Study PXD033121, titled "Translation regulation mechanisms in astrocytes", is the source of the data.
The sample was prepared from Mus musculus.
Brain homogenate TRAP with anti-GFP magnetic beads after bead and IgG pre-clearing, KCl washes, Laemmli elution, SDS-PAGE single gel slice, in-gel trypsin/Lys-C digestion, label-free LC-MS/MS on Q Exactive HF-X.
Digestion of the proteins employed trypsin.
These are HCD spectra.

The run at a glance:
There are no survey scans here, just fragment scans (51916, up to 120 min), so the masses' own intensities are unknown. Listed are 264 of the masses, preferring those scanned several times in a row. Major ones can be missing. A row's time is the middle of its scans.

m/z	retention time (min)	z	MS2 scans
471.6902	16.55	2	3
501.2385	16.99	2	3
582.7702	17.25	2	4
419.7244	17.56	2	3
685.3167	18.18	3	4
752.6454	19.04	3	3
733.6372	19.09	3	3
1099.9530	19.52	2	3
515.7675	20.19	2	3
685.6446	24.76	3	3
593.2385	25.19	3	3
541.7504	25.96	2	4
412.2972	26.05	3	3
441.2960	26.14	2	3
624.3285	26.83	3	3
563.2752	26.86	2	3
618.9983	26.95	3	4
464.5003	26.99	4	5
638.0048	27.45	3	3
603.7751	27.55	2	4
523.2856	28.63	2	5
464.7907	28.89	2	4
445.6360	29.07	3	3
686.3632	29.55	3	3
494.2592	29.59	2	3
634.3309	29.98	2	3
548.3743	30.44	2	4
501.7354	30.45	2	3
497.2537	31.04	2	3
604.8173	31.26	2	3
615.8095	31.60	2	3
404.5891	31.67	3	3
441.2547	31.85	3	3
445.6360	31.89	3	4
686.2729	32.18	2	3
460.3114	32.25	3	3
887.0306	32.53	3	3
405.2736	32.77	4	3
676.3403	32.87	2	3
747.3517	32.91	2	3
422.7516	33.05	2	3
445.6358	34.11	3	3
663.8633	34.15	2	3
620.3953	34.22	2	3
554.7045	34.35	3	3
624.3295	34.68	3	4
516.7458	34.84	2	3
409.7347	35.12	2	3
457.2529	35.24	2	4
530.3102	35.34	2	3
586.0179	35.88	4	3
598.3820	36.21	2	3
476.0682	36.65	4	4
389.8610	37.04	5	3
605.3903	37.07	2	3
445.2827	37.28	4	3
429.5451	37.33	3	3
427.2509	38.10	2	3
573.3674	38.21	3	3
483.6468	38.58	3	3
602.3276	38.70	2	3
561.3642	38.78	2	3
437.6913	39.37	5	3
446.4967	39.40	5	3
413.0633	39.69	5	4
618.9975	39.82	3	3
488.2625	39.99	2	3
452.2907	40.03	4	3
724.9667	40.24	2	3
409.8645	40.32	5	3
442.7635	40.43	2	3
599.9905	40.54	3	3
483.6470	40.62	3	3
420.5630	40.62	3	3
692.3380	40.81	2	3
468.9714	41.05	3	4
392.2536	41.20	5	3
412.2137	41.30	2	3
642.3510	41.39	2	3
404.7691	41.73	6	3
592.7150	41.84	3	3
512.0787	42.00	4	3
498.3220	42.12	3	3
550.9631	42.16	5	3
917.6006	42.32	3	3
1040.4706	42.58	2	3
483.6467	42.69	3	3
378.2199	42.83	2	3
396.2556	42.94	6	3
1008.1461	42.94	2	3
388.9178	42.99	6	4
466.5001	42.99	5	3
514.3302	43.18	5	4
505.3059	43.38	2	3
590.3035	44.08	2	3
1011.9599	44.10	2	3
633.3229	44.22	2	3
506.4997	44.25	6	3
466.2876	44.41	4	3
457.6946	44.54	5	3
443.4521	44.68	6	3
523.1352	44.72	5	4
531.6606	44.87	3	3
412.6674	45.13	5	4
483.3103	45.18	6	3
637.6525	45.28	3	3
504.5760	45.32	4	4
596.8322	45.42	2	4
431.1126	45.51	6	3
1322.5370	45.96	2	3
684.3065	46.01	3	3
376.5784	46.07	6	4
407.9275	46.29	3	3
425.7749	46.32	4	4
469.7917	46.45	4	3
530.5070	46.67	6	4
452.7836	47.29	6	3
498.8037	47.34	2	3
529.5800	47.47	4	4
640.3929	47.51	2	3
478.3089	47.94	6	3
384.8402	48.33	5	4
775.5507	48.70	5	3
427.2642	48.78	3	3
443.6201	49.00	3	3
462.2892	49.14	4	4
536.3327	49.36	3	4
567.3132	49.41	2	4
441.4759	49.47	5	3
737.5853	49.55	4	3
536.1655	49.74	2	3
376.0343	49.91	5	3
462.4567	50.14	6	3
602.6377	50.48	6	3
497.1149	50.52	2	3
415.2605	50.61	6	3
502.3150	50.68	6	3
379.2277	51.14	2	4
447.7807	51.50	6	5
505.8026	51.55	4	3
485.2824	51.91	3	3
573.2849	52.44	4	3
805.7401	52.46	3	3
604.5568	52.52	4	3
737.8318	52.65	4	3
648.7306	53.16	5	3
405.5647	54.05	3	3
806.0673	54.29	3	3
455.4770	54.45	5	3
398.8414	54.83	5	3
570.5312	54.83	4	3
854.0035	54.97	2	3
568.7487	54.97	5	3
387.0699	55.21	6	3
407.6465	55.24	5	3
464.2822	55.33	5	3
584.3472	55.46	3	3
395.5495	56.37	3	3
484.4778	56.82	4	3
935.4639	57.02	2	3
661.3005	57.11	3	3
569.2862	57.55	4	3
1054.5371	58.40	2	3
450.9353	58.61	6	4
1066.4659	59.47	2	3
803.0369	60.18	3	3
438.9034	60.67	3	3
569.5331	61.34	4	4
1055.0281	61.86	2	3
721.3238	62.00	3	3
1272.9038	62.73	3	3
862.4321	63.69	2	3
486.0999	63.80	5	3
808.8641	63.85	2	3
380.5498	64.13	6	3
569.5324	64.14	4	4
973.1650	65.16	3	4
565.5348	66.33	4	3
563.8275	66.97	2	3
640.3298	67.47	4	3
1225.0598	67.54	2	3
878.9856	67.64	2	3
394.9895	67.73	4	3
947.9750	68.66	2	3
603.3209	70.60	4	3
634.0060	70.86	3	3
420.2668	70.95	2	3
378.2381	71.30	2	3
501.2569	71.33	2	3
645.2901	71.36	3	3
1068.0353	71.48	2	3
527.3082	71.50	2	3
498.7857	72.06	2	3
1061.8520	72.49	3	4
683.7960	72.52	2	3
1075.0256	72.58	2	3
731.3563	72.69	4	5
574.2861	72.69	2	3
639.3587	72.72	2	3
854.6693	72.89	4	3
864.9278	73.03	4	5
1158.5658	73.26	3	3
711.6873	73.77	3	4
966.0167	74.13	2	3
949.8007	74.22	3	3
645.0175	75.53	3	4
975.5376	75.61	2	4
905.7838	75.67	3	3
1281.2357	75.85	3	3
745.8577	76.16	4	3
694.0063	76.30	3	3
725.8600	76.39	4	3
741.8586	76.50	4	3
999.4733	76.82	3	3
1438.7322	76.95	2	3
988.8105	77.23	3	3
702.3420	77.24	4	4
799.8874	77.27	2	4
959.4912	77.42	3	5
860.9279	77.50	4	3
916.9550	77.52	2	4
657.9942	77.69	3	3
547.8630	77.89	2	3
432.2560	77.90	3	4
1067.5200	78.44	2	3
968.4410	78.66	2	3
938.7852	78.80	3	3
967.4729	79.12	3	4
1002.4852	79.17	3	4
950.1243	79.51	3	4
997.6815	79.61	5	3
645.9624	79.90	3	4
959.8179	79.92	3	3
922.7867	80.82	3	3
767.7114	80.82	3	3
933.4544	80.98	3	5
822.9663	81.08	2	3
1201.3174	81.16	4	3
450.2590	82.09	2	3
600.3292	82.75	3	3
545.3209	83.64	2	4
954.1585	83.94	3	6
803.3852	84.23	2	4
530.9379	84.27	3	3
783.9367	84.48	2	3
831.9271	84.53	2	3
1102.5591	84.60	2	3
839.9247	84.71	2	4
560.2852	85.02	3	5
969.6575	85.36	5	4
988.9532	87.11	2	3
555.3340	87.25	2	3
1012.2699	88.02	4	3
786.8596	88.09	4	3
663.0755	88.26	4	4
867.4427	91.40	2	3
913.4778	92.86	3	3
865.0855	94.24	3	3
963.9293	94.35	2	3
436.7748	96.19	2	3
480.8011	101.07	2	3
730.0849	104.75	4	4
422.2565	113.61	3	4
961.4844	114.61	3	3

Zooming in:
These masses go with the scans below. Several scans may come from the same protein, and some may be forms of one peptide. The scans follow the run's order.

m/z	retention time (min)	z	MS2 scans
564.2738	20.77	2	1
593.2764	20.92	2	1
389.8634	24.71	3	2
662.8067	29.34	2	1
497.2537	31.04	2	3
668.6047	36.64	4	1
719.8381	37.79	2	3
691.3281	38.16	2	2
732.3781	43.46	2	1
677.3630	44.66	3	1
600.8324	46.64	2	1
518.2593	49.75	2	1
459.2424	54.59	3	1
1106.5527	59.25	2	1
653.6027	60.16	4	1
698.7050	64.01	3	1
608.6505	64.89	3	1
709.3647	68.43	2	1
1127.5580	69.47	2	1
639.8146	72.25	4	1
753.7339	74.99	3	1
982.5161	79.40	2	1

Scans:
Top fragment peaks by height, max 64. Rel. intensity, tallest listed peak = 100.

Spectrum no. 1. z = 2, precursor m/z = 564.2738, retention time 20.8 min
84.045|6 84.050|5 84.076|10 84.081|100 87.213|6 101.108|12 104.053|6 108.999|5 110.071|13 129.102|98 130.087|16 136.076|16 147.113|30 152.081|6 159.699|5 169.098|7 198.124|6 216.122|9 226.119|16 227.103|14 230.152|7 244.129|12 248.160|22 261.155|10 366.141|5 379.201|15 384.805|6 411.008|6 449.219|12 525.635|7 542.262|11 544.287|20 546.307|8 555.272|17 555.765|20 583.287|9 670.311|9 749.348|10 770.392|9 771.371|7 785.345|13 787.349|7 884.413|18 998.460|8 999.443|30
Potential peptides:
#1 KDVDGAYMTK, probability 99%
Fragment annotation:
Imm-K-NH3	84.081
y1-H2O+	129.102
y9+	999.443
y1+	147.113
y2+	248.160
p-NH3++	555.765
y8+	884.413
p-H2O++	555.272
y1-NH3+	130.087
b2-H2O+	226.119
Imm-Y	136.076
y3+	379.201
b2-NH3+	227.103
y7+	785.345
a1+	101.108
b2+	244.129
y4+	542.262
b7+	749.348
y6+	670.311
y2-H2O+	230.152
Imm-M	104.053

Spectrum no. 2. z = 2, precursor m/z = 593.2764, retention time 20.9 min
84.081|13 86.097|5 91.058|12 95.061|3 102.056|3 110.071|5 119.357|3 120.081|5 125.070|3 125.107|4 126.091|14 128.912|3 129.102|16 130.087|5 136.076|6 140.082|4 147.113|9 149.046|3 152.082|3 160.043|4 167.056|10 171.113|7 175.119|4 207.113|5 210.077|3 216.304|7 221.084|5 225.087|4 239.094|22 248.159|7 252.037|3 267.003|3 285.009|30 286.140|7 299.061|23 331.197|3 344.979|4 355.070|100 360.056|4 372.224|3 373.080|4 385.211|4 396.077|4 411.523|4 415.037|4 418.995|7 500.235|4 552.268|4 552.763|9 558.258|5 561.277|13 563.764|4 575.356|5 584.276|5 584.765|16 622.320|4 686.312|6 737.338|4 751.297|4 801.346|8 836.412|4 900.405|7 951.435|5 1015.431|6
Potential peptides:
#1 [Acetyl]-KDVDGAYM[Oxidation]TK, probability 80%
#2 K[Acetyl]DVDGAYM[Oxidation]TK, probability 5%
The doubt is over which residue is modified.
Fragment annotation under the best match:
y1-H2O+	129.102
p-NH3++	584.765
p-CH4SO++	561.277
Imm-K-NH3	84.081
y1+	147.113
y7+	801.346
y8+	900.405
y2+	248.159
b2+	286.140
b1+	171.113
Imm-Y	136.076
y9+	1015.431
y6+	686.312
p-H2O++	584.276
y1-NH3+	130.087
y9-CH4SO+	951.435
y4+	558.258
b4+	500.235
y8-CH4SO+	836.412
b3+	385.211
y6-CH4SO+	622.320
y3-CH4SO+	331.197

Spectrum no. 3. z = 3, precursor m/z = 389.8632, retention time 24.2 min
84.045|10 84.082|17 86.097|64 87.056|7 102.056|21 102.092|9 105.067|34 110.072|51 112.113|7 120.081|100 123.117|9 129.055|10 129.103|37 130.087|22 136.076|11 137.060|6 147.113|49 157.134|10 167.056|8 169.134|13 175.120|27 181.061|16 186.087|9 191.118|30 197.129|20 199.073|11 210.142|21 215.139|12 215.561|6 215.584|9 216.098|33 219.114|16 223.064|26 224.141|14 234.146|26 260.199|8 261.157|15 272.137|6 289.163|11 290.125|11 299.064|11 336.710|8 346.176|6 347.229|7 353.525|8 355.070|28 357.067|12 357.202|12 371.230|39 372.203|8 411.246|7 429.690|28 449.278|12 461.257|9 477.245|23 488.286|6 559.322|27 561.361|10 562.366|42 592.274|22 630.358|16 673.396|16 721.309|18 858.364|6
Potential peptides:
#1 [Delta:H(2)C(2)]-LGIHEDSTNR, probability 80%
Fragment annotation:
Imm-L/I	86.097
Imm-H	110.072
y7++	429.690
y1+	175.120
y4+	477.245
y5+	592.274
Imm-E	102.056
b2+	197.129
y6+	721.309
b4++	224.141
a2+	169.134
y2+	289.163
Imm-E-H2O	84.045
y3-H2O+	372.203
a1+	112.113
Imm-N	87.056
y7+	858.364
b6++	346.176
y2-NH3+	272.137

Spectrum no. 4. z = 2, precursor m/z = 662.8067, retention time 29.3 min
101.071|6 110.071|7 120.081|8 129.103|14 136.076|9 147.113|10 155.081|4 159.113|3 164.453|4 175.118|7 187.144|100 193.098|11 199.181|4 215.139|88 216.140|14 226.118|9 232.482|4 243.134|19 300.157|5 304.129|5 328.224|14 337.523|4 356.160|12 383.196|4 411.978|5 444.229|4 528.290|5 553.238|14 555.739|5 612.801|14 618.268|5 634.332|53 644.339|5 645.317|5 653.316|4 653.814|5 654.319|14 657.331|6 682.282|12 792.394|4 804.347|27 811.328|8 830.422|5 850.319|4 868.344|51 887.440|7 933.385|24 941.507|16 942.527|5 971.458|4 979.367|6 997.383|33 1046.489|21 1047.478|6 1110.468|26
Potential peptides:
#1 TLLEGEESRM[Oxidation]SG, probability 99%
Fragment annotation:
a2+	187.144
b2+	215.139
y8+	868.344
y9+	997.383
y8-CH4SO+	804.347
y10+	1110.468
y9-CH4SO+	933.385
internal-LE	243.134
b3+	328.224
y5+	553.238
y6+	682.282
y7+	811.328
y9-H2O+	979.367
internal-LEG	300.157
y10++	555.739

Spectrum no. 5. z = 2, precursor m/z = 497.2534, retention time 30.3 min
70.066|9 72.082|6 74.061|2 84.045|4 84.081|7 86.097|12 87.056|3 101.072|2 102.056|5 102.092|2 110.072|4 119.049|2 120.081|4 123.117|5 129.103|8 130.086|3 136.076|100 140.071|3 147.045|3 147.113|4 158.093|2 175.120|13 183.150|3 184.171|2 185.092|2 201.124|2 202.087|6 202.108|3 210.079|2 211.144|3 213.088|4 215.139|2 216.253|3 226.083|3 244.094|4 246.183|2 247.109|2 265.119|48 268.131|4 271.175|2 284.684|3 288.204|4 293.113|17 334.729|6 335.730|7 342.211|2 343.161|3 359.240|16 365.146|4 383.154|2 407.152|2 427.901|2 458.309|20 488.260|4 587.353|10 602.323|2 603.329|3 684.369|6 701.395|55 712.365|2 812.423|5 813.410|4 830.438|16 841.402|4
Potential peptides:
#1 YENEVALR, probability 99%
Fragment annotation:
Imm-Y	136.076
y6+	701.395
a2+	265.119
y4+	458.309
b2+	293.113
y7+	830.438
y3+	359.240
y1+	175.120
Imm-L/I	86.097
y5+	587.353
y6-NH3+	684.369
Imm-V	72.082
Imm-E	102.056
y7-H2O+	812.423
y2+	288.204
internal-EN	244.094
y7-NH3+	813.410
Imm-E-H2O	84.045
internal-EN-H2O	226.083
Imm-N	87.056
internal-NEV	343.161
y1-NH3+	158.093
y2-NH3+	271.175
y3-NH3+	342.211

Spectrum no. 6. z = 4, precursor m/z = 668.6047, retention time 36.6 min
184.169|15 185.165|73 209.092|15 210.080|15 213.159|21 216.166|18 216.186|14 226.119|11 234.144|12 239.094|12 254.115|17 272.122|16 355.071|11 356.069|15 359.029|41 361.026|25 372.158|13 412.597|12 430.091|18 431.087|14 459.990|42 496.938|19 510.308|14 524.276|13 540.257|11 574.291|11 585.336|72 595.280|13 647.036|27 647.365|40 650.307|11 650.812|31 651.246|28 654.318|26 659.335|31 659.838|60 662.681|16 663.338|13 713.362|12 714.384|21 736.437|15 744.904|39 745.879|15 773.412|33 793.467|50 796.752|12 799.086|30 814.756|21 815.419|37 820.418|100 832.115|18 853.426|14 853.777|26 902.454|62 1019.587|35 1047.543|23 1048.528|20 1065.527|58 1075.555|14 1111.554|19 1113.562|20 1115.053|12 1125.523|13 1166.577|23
Potential peptides:
#1 IVAERPGTNSTGPGPM[Oxidation]APPRAPGPLSK, probability 20%
#2 IVAERPGTNSTGP[Oxidation]GPMAPPRAPGPLSK, probability 5%
The doubt is over which residue is modified.
Fragment annotation under the best match:
y25+++	820.418
a2+	185.165
y15++	744.904
y17-NH3++	815.419
y10+	1019.587
y16++	773.412
b12-NH3+	1166.577
b2+	213.159
y15+++	496.938
y10++	510.308
y2+	234.144
y24+++	796.752
internal-APG	226.119

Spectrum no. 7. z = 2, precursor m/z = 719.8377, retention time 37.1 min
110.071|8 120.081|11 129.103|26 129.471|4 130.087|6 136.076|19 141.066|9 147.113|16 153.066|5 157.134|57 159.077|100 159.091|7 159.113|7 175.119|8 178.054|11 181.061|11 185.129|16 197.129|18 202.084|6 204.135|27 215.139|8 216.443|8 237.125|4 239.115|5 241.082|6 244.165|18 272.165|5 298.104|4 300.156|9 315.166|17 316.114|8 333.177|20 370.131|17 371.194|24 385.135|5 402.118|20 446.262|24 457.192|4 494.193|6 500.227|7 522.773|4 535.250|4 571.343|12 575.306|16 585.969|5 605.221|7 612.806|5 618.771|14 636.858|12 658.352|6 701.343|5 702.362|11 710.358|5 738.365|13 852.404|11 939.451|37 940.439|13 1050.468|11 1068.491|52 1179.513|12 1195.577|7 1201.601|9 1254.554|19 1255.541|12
Potential peptides:
#1 ALE[Carbamidomethyl]ESNYELEGK, probability 90%
Fragment annotation:
a2+	157.134
y9+	1068.491
y8+	939.451
y2+	204.135
y1-H2O+	129.103
y4+	446.262
b3+	371.194
y3+	333.177
y10+	1254.554
Imm-Y	136.076
y3-H2O+	315.166
b2+	185.129
y1+	147.113
y5+	575.306
y10-H2O++	618.771
y6+	738.365
y7+	852.404
y9-H2O+	1050.468
internal-LE[Carbamidomethyl]	300.156
internal-E[Carbamidomethyl]E	316.114
internal-SN	202.084
y1-NH3+	130.087
internal-ESNY	494.193
internal-E[Carbamidomethyl]E-H2O	298.104

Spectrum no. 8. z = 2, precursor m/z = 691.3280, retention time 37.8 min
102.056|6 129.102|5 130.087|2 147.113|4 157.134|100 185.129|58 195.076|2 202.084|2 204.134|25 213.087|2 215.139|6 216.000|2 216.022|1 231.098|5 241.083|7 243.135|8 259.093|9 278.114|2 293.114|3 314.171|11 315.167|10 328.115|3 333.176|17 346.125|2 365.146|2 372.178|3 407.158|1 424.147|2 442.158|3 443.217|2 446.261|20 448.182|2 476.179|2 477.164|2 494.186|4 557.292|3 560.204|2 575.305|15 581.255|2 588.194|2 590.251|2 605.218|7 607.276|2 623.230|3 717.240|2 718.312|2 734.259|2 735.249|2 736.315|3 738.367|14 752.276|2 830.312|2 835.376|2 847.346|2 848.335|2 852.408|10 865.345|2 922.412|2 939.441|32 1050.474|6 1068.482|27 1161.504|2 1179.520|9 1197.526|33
Against scan 7, this peptide measures about 57.02 Da lighter. Shared peaks include scan 7's y2+, y3+, y4+, y5+, y6+, y7+, y8+ and y9+. Moved by the same mass: scan 7's b3+ to 314.171, y10+ to 1197.526.
Potential peptides:
#1 ALEESNYELEGK, probability 99%
Fragment annotation:
a2+	157.134
b2+	185.129
y10+	1197.526
y8+	939.441
y9+	1068.482
y2+	204.134
y4+	446.261
y3+	333.176
y5+	575.305
y6+	738.367
b3+	314.171
y3-H2O+	315.167
y7+	852.408
internal-EE	259.093
y10-H2O+	1179.520
internal-LE	243.135
internal-EE-H2O	241.083
internal-LE-CO	215.139
Imm-E	102.056
y9-H2O+	1050.474
internal-EE-CO	231.098
y1-H2O+	129.102
internal-ESNY	494.186
y1+	147.113
y5-H2O+	557.292
internal-EES-H2O	328.115
internal-LEE	372.178
internal-YE	293.114
b10-NH3+	1161.504
y8-NH3+	922.412
internal-EES	346.125
internal-SN	202.084
internal-SNY	365.146
b4+	443.217
internal-NY	278.114
y7-NH3+	835.376
y1-NH3+	130.087
internal-NYE	407.158

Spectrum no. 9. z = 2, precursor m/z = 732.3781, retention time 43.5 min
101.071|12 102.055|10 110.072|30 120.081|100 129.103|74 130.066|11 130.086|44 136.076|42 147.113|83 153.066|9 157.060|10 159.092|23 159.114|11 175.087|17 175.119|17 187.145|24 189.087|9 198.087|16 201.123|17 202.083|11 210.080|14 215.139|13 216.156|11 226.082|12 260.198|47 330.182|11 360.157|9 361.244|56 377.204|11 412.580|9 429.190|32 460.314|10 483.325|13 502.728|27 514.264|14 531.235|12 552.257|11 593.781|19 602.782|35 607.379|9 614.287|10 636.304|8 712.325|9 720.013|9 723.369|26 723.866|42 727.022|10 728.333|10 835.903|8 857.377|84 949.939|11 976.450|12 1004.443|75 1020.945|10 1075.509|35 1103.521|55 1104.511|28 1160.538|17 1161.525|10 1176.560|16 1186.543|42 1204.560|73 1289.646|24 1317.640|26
Potential peptides:
#1 [Acetyl]-RTNAENEFVTIK, probability 40%
Fragment annotation:
Imm-F	120.081
b7+	857.377
y1+	147.113
b8+	1004.443
y1-H2O+	129.103
b10+	1204.560
y3+	361.244
b9+	1103.521
y2+	260.198
y1-NH3+	130.086
p-NH3++	723.866
b10-H2O+	1186.543
b10++	602.782
b7++	429.190
b8++	502.728
p-H2O++	723.369
b11+	1317.640
a11+	1289.646
internal-TI-CO	187.145
b10-H2O++	593.781
internal-VT	201.123
a10+	1176.560
internal-TI	215.139
a8+	976.450
b9++	552.257
Imm-E	102.055
b5+	614.287
y4+	460.314
b6+	728.333
y5+	607.379

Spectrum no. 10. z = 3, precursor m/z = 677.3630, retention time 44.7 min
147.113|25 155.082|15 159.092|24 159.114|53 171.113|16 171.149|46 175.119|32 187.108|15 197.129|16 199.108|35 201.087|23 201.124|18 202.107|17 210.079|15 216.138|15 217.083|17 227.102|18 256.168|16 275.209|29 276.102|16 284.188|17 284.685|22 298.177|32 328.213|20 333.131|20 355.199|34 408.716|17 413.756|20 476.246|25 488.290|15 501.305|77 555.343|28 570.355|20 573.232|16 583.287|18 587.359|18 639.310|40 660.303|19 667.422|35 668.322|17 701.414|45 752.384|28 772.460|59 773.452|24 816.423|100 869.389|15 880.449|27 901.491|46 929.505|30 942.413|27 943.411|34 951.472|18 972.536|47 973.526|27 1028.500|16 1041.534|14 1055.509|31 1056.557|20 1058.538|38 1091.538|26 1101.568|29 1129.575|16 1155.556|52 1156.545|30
Potential peptides:
#1 KPYVVNDLEAEASLPEKK, probability 99%
Fragment annotation:
b7+	816.423
y4+	501.305
y7+	772.460
y9+	972.536
y8+	901.491
y6+	701.414
b9+	1058.538
internal-PEK	355.199
internal-SLP	298.177
b8+	929.505
y2+	275.209
y10+	1101.568
y1+	147.113
b5+	587.359
b7++	408.716
b10+	1129.575
b4+	488.290
b9-NH3+	1041.534

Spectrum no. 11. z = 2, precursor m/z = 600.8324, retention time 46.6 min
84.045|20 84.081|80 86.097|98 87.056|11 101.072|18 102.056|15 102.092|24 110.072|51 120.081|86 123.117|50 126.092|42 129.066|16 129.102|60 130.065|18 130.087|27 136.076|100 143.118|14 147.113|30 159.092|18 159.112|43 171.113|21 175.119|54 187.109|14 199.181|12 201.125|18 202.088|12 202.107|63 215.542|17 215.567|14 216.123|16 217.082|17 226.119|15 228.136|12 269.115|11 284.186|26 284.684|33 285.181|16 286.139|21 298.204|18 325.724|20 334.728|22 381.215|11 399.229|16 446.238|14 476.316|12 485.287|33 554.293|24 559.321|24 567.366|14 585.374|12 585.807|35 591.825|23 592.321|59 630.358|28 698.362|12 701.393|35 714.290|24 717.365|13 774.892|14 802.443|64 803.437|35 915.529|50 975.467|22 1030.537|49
Potential peptides:
#1 [Acetyl]-KDITAALAAER, probability 90%
Fragment annotation:
Imm-L/I	86.097
Imm-K-NH3	84.081
y8+	802.443
p-NH3++	592.321
y1+	175.119
y9+	915.529
y7+	701.393
y6+	630.358
y5+	559.321
p-H2O++	591.825
b1+	171.113
b2+	286.139
Imm-E-H2O	84.045
b3+	399.229
Imm-E	102.056
a1+	143.118
y4+	446.238
b3-H2O+	381.215
b2-NH3+	269.115

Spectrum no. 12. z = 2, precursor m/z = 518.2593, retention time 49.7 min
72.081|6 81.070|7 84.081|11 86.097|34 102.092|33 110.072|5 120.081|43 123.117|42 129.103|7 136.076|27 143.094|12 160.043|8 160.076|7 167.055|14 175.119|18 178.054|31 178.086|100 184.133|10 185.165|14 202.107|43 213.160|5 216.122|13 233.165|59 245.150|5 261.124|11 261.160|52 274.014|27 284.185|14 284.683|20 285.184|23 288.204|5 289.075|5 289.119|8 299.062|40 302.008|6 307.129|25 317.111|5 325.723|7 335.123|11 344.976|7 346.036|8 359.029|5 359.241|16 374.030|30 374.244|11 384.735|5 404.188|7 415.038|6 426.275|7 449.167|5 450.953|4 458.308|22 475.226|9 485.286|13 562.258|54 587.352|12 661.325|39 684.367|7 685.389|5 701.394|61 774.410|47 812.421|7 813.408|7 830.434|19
Relative to scan 5, the neutral mass is about 42.01 Da heavier. The peaks in common include that scan's y1+, y2+, y3+, y4+, y5+, y6+ and y7+. Shifted by that mass: scan 5's b2+ to 335.123.
Potential peptides:
#1 [Acetyl]-YENEVALR, probability 85%
Fragment annotation:
a1+	178.086
y6+	701.394
Imm-L/I	86.097
Imm-Y	136.076
a2+	307.129
y4+	458.308
y7+	830.434
y1+	175.119
y3+	359.241
y5+	587.352
b2+	335.123
y6-NH3+	684.367
y7-NH3+	813.408
y7-H2O+	812.421
Imm-V	72.081
y2+	288.204
b2-H2O+	317.111
b3+	449.167

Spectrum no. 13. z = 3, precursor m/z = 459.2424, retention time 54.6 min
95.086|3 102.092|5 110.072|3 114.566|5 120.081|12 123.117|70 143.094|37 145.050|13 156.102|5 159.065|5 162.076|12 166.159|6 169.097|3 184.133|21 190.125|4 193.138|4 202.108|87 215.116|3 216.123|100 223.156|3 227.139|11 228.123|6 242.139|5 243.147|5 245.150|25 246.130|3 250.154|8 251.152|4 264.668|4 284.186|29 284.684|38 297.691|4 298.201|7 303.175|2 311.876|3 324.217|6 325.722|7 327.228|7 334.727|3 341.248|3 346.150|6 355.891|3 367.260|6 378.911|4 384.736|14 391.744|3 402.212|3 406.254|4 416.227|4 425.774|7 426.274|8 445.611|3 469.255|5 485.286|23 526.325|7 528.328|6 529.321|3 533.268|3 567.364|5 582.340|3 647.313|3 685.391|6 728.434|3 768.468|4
Potential peptides:
#1 HIFALFNTEQR, probability 90%
Fragment annotation:
Imm-F	120.081
b4+	469.255
b2+	251.152
b5+	582.340
y5+	647.313
a2+	223.156
Imm-H	110.072
y4+	533.268
y2+	303.175

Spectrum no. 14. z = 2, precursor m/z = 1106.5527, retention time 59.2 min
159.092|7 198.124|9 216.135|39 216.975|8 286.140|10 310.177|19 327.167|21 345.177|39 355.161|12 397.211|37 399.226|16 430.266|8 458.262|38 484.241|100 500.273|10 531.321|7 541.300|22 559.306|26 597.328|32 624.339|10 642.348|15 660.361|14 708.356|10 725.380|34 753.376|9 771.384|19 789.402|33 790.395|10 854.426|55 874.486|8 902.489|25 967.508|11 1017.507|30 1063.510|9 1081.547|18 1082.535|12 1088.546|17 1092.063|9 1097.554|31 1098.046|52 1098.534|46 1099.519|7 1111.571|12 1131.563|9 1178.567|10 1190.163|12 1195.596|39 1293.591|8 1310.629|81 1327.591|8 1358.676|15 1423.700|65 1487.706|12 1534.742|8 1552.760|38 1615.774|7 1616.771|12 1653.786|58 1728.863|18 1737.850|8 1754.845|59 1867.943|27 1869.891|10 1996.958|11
Potential peptides:
#1 SKELTTEIDNNIEQISSYK, probability 99%
Fragment annotation:
y4+	484.241
y11+	1310.629
y12+	1423.700
y15+	1754.845
y14+	1653.786
y7+	854.426
p-NH3++	1098.046
b2+	216.135
y10+	1195.596
b3+	345.177
y13+	1552.760
b4+	458.262
y3+	397.211
y6+	725.380
b7+	789.402
y5+	597.328
p-H2O++	1097.554
b9+	1017.507
y16+	1867.943
b5+	559.306
b8+	902.489
b5-H2O+	541.300
b3-H2O+	327.167
y2+	310.177
b7-H2O+	771.384
b15+	1728.863
y9+	1081.547
b6-H2O+	642.348
b12+	1358.676
b6+	660.361
b14+ isotope	1616.771
b13+	1487.706
y8+	967.508
y17+	1996.958
y6-NH3+	708.356
y10-NH3+	1178.567
b10+	1131.563
b2-H2O+	198.124
a8+	874.486
y15-NH3+	1737.850
y13-H2O+	1534.742
a4+	430.266
y11-NH3+	1293.591
b14+	1615.774

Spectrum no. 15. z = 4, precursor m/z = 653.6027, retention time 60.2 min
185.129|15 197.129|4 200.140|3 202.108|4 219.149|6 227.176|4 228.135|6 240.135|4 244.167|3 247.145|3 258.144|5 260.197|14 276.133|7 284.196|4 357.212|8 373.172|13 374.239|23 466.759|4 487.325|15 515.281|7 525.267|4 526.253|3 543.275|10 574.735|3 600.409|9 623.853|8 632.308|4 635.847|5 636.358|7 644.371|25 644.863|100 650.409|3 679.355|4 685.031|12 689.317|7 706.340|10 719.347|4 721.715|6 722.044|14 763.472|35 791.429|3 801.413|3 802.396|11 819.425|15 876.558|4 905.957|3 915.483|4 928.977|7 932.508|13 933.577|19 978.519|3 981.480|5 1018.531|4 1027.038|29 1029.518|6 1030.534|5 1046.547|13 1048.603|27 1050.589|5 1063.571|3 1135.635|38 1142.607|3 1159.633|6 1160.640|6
Potential peptides:
#1 ALVFQPVTELKDQTDFEHRIPK, probability 90%
Fragment annotation:
y17++	1027.038
b2+	185.129
y17+++	685.031
y15++	928.977
b17++	981.480
y21++++	635.847
b3+	284.196
y17-NH3++	1018.531
y2+	244.167
y9+	1142.607
y5+	650.409
y16++	978.519

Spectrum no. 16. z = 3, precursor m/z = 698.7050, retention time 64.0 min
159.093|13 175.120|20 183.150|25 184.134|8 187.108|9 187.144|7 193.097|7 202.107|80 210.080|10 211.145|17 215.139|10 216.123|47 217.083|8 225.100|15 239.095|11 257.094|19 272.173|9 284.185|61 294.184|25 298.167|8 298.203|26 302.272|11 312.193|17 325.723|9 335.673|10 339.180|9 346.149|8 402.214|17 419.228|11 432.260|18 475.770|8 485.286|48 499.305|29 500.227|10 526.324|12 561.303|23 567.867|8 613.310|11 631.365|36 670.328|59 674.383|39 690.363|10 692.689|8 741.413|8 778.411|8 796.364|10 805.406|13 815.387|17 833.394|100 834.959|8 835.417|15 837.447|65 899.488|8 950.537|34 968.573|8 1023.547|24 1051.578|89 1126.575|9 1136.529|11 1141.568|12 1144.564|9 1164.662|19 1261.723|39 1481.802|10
Potential peptides:
#1 HSQFIGYPITLYLEKER, probability 99%
Fragment annotation:
b7+	833.394
y8+	1051.578
y6+	837.447
b6+	670.328
y10+	1261.723
y5+	674.383
y10++	631.365
y7+	950.537
internal-PIT-H2O	294.184
internal-PI-CO	183.150
y4+	561.303
y1+	175.120
y9+	1164.662
y3+	432.260
b7-H2O+	815.387
internal-PIT	312.193
internal-PI	211.145
b2+	225.100
a7+	805.406
b5+	613.310
y6++	419.228
b4+	500.227
y12+	1481.802
b6++	335.673
internal-IT	215.139
b10+	1144.564
b10-H2O+	1126.575
y12++	741.413
y7++	475.770
internal-IT-CO	187.144

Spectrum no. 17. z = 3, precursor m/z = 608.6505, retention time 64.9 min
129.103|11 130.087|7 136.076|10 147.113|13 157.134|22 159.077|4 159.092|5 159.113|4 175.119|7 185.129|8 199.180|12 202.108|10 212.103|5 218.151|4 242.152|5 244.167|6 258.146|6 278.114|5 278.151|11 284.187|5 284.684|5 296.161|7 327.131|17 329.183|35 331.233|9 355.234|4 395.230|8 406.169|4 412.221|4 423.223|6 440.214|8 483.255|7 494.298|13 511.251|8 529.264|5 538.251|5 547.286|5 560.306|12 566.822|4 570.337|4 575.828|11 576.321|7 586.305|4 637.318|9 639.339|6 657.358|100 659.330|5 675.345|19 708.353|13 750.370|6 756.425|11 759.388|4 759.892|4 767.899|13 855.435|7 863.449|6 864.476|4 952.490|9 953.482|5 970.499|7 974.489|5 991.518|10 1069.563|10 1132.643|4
Potential peptides:
#1 [Carbamidomethyl]-ALLQMVQQFAVDFEK, probability 35%
Fragment annotation:
y1+	147.113
y6+	708.353
y1-H2O+	129.103
b8-NH3+	952.490
y5+	637.318
y1-NH3+	130.087
y7+	855.435
y3+	423.223
y2-H2O+	258.146
y4+	538.251
b2+	242.152
b3+	355.234

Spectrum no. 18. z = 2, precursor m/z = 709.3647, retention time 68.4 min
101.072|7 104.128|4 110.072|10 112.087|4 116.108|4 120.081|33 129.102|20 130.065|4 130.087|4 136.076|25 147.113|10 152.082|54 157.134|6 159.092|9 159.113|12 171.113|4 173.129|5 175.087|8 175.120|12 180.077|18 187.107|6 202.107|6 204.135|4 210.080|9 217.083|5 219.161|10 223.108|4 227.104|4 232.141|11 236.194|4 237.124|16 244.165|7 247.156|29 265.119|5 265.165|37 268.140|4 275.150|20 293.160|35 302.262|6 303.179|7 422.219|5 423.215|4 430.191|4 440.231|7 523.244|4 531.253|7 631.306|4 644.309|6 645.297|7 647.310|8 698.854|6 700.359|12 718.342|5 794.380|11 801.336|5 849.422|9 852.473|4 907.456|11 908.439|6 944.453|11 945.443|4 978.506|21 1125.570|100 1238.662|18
Against scan 13, this peptide measures about 42.01 Da heavier. Shared peaks include scan 13's y2+ and y5+. Moved by the same mass: scan 13's b2+ to 293.160.
Potential peptides:
#1 [Acetyl]-HIFALFNTEQR, probability 75%
Fragment annotation:
y9+	1125.570
a1+	152.082
a2+	265.165
b2+	293.160
Imm-F	120.081
y8+	978.506
b2-H2O+	275.150
y10+	1238.662
b1+	180.077
y1+	175.120
p-H2O++	700.359
y6+	794.380
y7+	907.456
Imm-H	110.072
y5+	647.310
b3+	440.231
Imm-Q	101.072
y2+	303.179
b3-H2O+	422.219
Imm-R-NH3	112.087

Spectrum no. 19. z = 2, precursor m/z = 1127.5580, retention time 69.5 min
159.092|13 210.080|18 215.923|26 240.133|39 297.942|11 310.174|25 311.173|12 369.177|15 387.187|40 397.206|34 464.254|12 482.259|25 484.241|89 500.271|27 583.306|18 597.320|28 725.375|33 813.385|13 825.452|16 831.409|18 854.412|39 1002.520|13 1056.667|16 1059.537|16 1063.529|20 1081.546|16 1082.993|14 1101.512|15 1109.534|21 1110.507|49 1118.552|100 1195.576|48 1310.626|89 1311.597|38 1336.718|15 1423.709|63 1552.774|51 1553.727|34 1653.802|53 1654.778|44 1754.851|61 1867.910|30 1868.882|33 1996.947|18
Against scan 14, the neutral mass is about 42.01 Da heavier. Shared peaks include scan 14's y10+, y11+, y12+, y13+, y14+, y15+, y16+ and y17+. Moved by the same mass: scan 14's b3+ to 387.187, b4+ to 500.271, b7+ to 831.409, b9+ to 1059.537.
Potential peptides:
#1 [Acetyl]-SKELTTEIDNNIEQISSYK, probability 85%
Fragment annotation:
p-H2O++	1118.552
y11+	1310.626
y4+	484.241
y12+	1423.709
y15+	1754.851
y14+	1653.802
y13+	1552.774
y10+	1195.576
b3+	387.187
b2-H2O+	240.133
y7+	854.412
y3+	397.206
y6+	725.375
y16+	1867.910
y5+	597.320
b4+	500.271
b4-H2O+	482.259
y2+	310.174
y9-H2O+	1063.529
b7+	831.409
b5-H2O+	583.306
y17+	1996.947
b9+	1059.537
y9+	1081.546
b3-H2O+	369.177
b7-H2O+	813.385

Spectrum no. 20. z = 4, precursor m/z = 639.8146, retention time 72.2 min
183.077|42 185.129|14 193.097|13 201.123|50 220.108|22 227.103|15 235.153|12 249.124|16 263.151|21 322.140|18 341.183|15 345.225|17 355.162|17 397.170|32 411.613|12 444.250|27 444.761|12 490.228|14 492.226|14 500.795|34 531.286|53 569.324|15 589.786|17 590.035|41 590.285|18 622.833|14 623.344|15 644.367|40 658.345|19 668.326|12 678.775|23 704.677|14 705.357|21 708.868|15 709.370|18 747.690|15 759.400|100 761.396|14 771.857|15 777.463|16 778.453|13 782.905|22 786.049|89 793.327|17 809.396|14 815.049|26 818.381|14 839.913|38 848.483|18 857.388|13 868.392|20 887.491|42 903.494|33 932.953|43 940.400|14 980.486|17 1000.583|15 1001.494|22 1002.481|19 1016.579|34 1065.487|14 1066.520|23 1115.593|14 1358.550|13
Potential peptides:
#1 ISPEQHWDFTAEDLKDLGEIGR, probability 99%
Fragment annotation:
y7+	759.400
y20+++	786.049
y5+	531.286
b2+	201.123
y16++	932.953
y8+	887.491
y20++++ isotope	590.035
y6+	644.367
y15++	839.913
y9++	500.795
y8++	444.250
y21+++	815.049
y17++	1001.494
y12++	658.345
y20++++ 2nd isotope	590.285
y13++ isotope	709.370
y3+	345.225
y20++++	589.786
internal-PEQ	355.162
internal-PEQHWD	793.327
internal-FT	249.124
y9+	1000.583
internal-PE	227.103
y13++	708.868
y11++	622.833
y10+	1115.593

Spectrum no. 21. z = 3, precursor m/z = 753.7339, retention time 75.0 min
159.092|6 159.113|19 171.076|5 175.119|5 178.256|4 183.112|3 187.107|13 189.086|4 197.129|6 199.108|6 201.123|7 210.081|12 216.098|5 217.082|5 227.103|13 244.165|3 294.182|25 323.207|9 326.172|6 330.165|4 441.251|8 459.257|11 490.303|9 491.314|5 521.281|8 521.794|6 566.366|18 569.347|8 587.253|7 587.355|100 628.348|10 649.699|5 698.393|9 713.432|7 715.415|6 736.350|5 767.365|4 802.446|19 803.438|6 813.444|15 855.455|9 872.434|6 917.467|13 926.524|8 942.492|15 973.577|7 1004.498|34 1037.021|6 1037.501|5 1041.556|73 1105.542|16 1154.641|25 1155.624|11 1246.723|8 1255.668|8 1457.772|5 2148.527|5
Potential peptides:
#1 VSLERLDLDLTSDSQPPVFK, probability 99%
Fragment annotation:
y5+	587.355
b9+	1041.556
y9+	1004.498
b10+	1154.641
y2+	294.182
a2+	159.113
y7+	802.446
y10+	1105.542
b7+	813.444
y8+	917.467
b2+	187.107
b11++	628.348
y6-NH3+	698.393
y4+	490.303
b8+	926.524
b9++	521.281
b11+	1255.668
internal-PPVF	441.251
internal-SL	201.123
y6+	715.415
y3++	197.129
internal-TS-H2O	171.076
internal-SQ	216.098
internal-TS	189.086
internal-SLE	330.165
internal-SL-H2O	183.112

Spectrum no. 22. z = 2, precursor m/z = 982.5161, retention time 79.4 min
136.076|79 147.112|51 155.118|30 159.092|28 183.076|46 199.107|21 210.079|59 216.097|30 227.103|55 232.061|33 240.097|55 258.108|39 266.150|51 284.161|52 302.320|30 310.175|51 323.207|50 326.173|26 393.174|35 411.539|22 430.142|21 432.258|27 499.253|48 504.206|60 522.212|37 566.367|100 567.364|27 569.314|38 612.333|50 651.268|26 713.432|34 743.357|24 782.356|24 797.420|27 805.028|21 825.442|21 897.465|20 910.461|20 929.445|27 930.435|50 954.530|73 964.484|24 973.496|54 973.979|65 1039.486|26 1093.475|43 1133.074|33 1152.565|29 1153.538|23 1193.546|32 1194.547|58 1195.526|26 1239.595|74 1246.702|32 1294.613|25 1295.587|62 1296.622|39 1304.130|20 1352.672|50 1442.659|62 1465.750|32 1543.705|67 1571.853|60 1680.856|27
Potential peptides:
#1 [Acetyl]-LQSQLLSIEKEVDEYK, probability 85%
Fragment annotation:
Imm-Y	136.076
y10+	1239.595
p-H2O++	973.496
b2+	284.161
b2-H2O+	266.150
y1+	147.112
y2+	310.175
b5+	612.333
y11+	1352.672
b4+	499.253
y12+	1465.750
y9+	1152.565
y14+	1680.856
y13++	797.420
y8+	1039.486
y6+	782.356
y7+	910.461

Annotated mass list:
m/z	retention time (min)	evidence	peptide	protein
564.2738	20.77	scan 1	KDVDGAYMTK	KRT1 of Homo sapiens (or a close relative), a contaminant
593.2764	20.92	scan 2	[Acetyl]-KDVDGAYM[Oxidation]TK (site uncertain)	KRT1 of Homo sapiens (or a close relative), a contaminant
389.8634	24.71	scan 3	[Delta:H(2)C(2)]-LGIHEDSTNR (uncertain)	Hsp90ab1, if the peptide is right
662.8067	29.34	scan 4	TLLEGEESRM[Oxidation]SG	KRT1 of Homo sapiens (or a close relative), a contaminant
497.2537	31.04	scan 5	YENEVALR	KRT10 of Homo sapiens (or a close relative), a contaminant
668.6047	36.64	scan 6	IVAERPGTNSTGPGPM[Oxidation]APPRAPGPLSK (only a guess)	Trim28, if the peptide is right
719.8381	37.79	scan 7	ALE[Carbamidomethyl]ESNYELEGK	KRT10 of Homo sapiens (or a close relative), a contaminant
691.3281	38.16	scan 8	ALEESNYELEGK	KRT10 of Homo sapiens (or a close relative), a contaminant
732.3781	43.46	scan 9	[Acetyl]-RTNAENEFVTIK (only a guess)	KRT1 of Homo sapiens (or a close relative), a contaminant, if the peptide is right
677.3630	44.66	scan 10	KPYVVNDLEAEASLPEKK	Nop16
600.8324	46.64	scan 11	[Acetyl]-KDITAALAAER	Dnm1
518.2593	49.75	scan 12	[Acetyl]-YENEVALR	KRT10 of Homo sapiens (or a close relative), a contaminant
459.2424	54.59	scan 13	HIFALFNTEQR	Dnm1
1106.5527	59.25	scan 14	SKELTTEIDNNIEQISSYK	KRT10 of Homo sapiens (or a close relative), a contaminant
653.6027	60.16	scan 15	ALVFQPVTELKDQTDFEHRIPK	Pfkm
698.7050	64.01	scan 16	HSQFIGYPITLYLEKER	Hsp90ab1
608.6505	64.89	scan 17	[Carbamidomethyl]-ALLQMVQQFAVDFEK (only a guess)	Dnm1 (or a close relative), if the peptide is right
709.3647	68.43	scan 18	[Acetyl]-HIFALFNTEQR (uncertain)	Dnm1, if the peptide is right
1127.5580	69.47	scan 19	[Acetyl]-SKELTTEIDNNIEQISSYK	KRT10 of Homo sapiens (or a close relative), a contaminant
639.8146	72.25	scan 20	ISPEQHWDFTAEDLKDLGEIGR	Map2k4
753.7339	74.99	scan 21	VSLERLDLDLTSDSQPPVFK	Trim28
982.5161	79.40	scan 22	[Acetyl]-LQSQLLSIEKEVDEYK	Dnm1

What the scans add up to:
- Scans 1, 2 and 4: 2 peptides of Keratin, type II cytoskeletal 1 (KRT1, P04264, Homo sapiens), a common contaminant. These scans cover residues 289-298 and 484-495 of its 644 residues. Scan 9 may belong here too.
- Scans 5, 7, 8, 12, 14 and 19: 3 peptides of Keratin, type I cytoskeletal 10 (KRT10, P13645, Homo sapiens), a common contaminant. These scans cover residues 166-177, 238-245 and 344-362 of its 584 residues.
- Scans 11, 13 and 22: 3 peptides of Dynamin-1 (Dnm1, P39053). These scans cover residues 246-256, 300-315 and 584-594 of its 867 residues. Scans 17 and 18 may belong here too.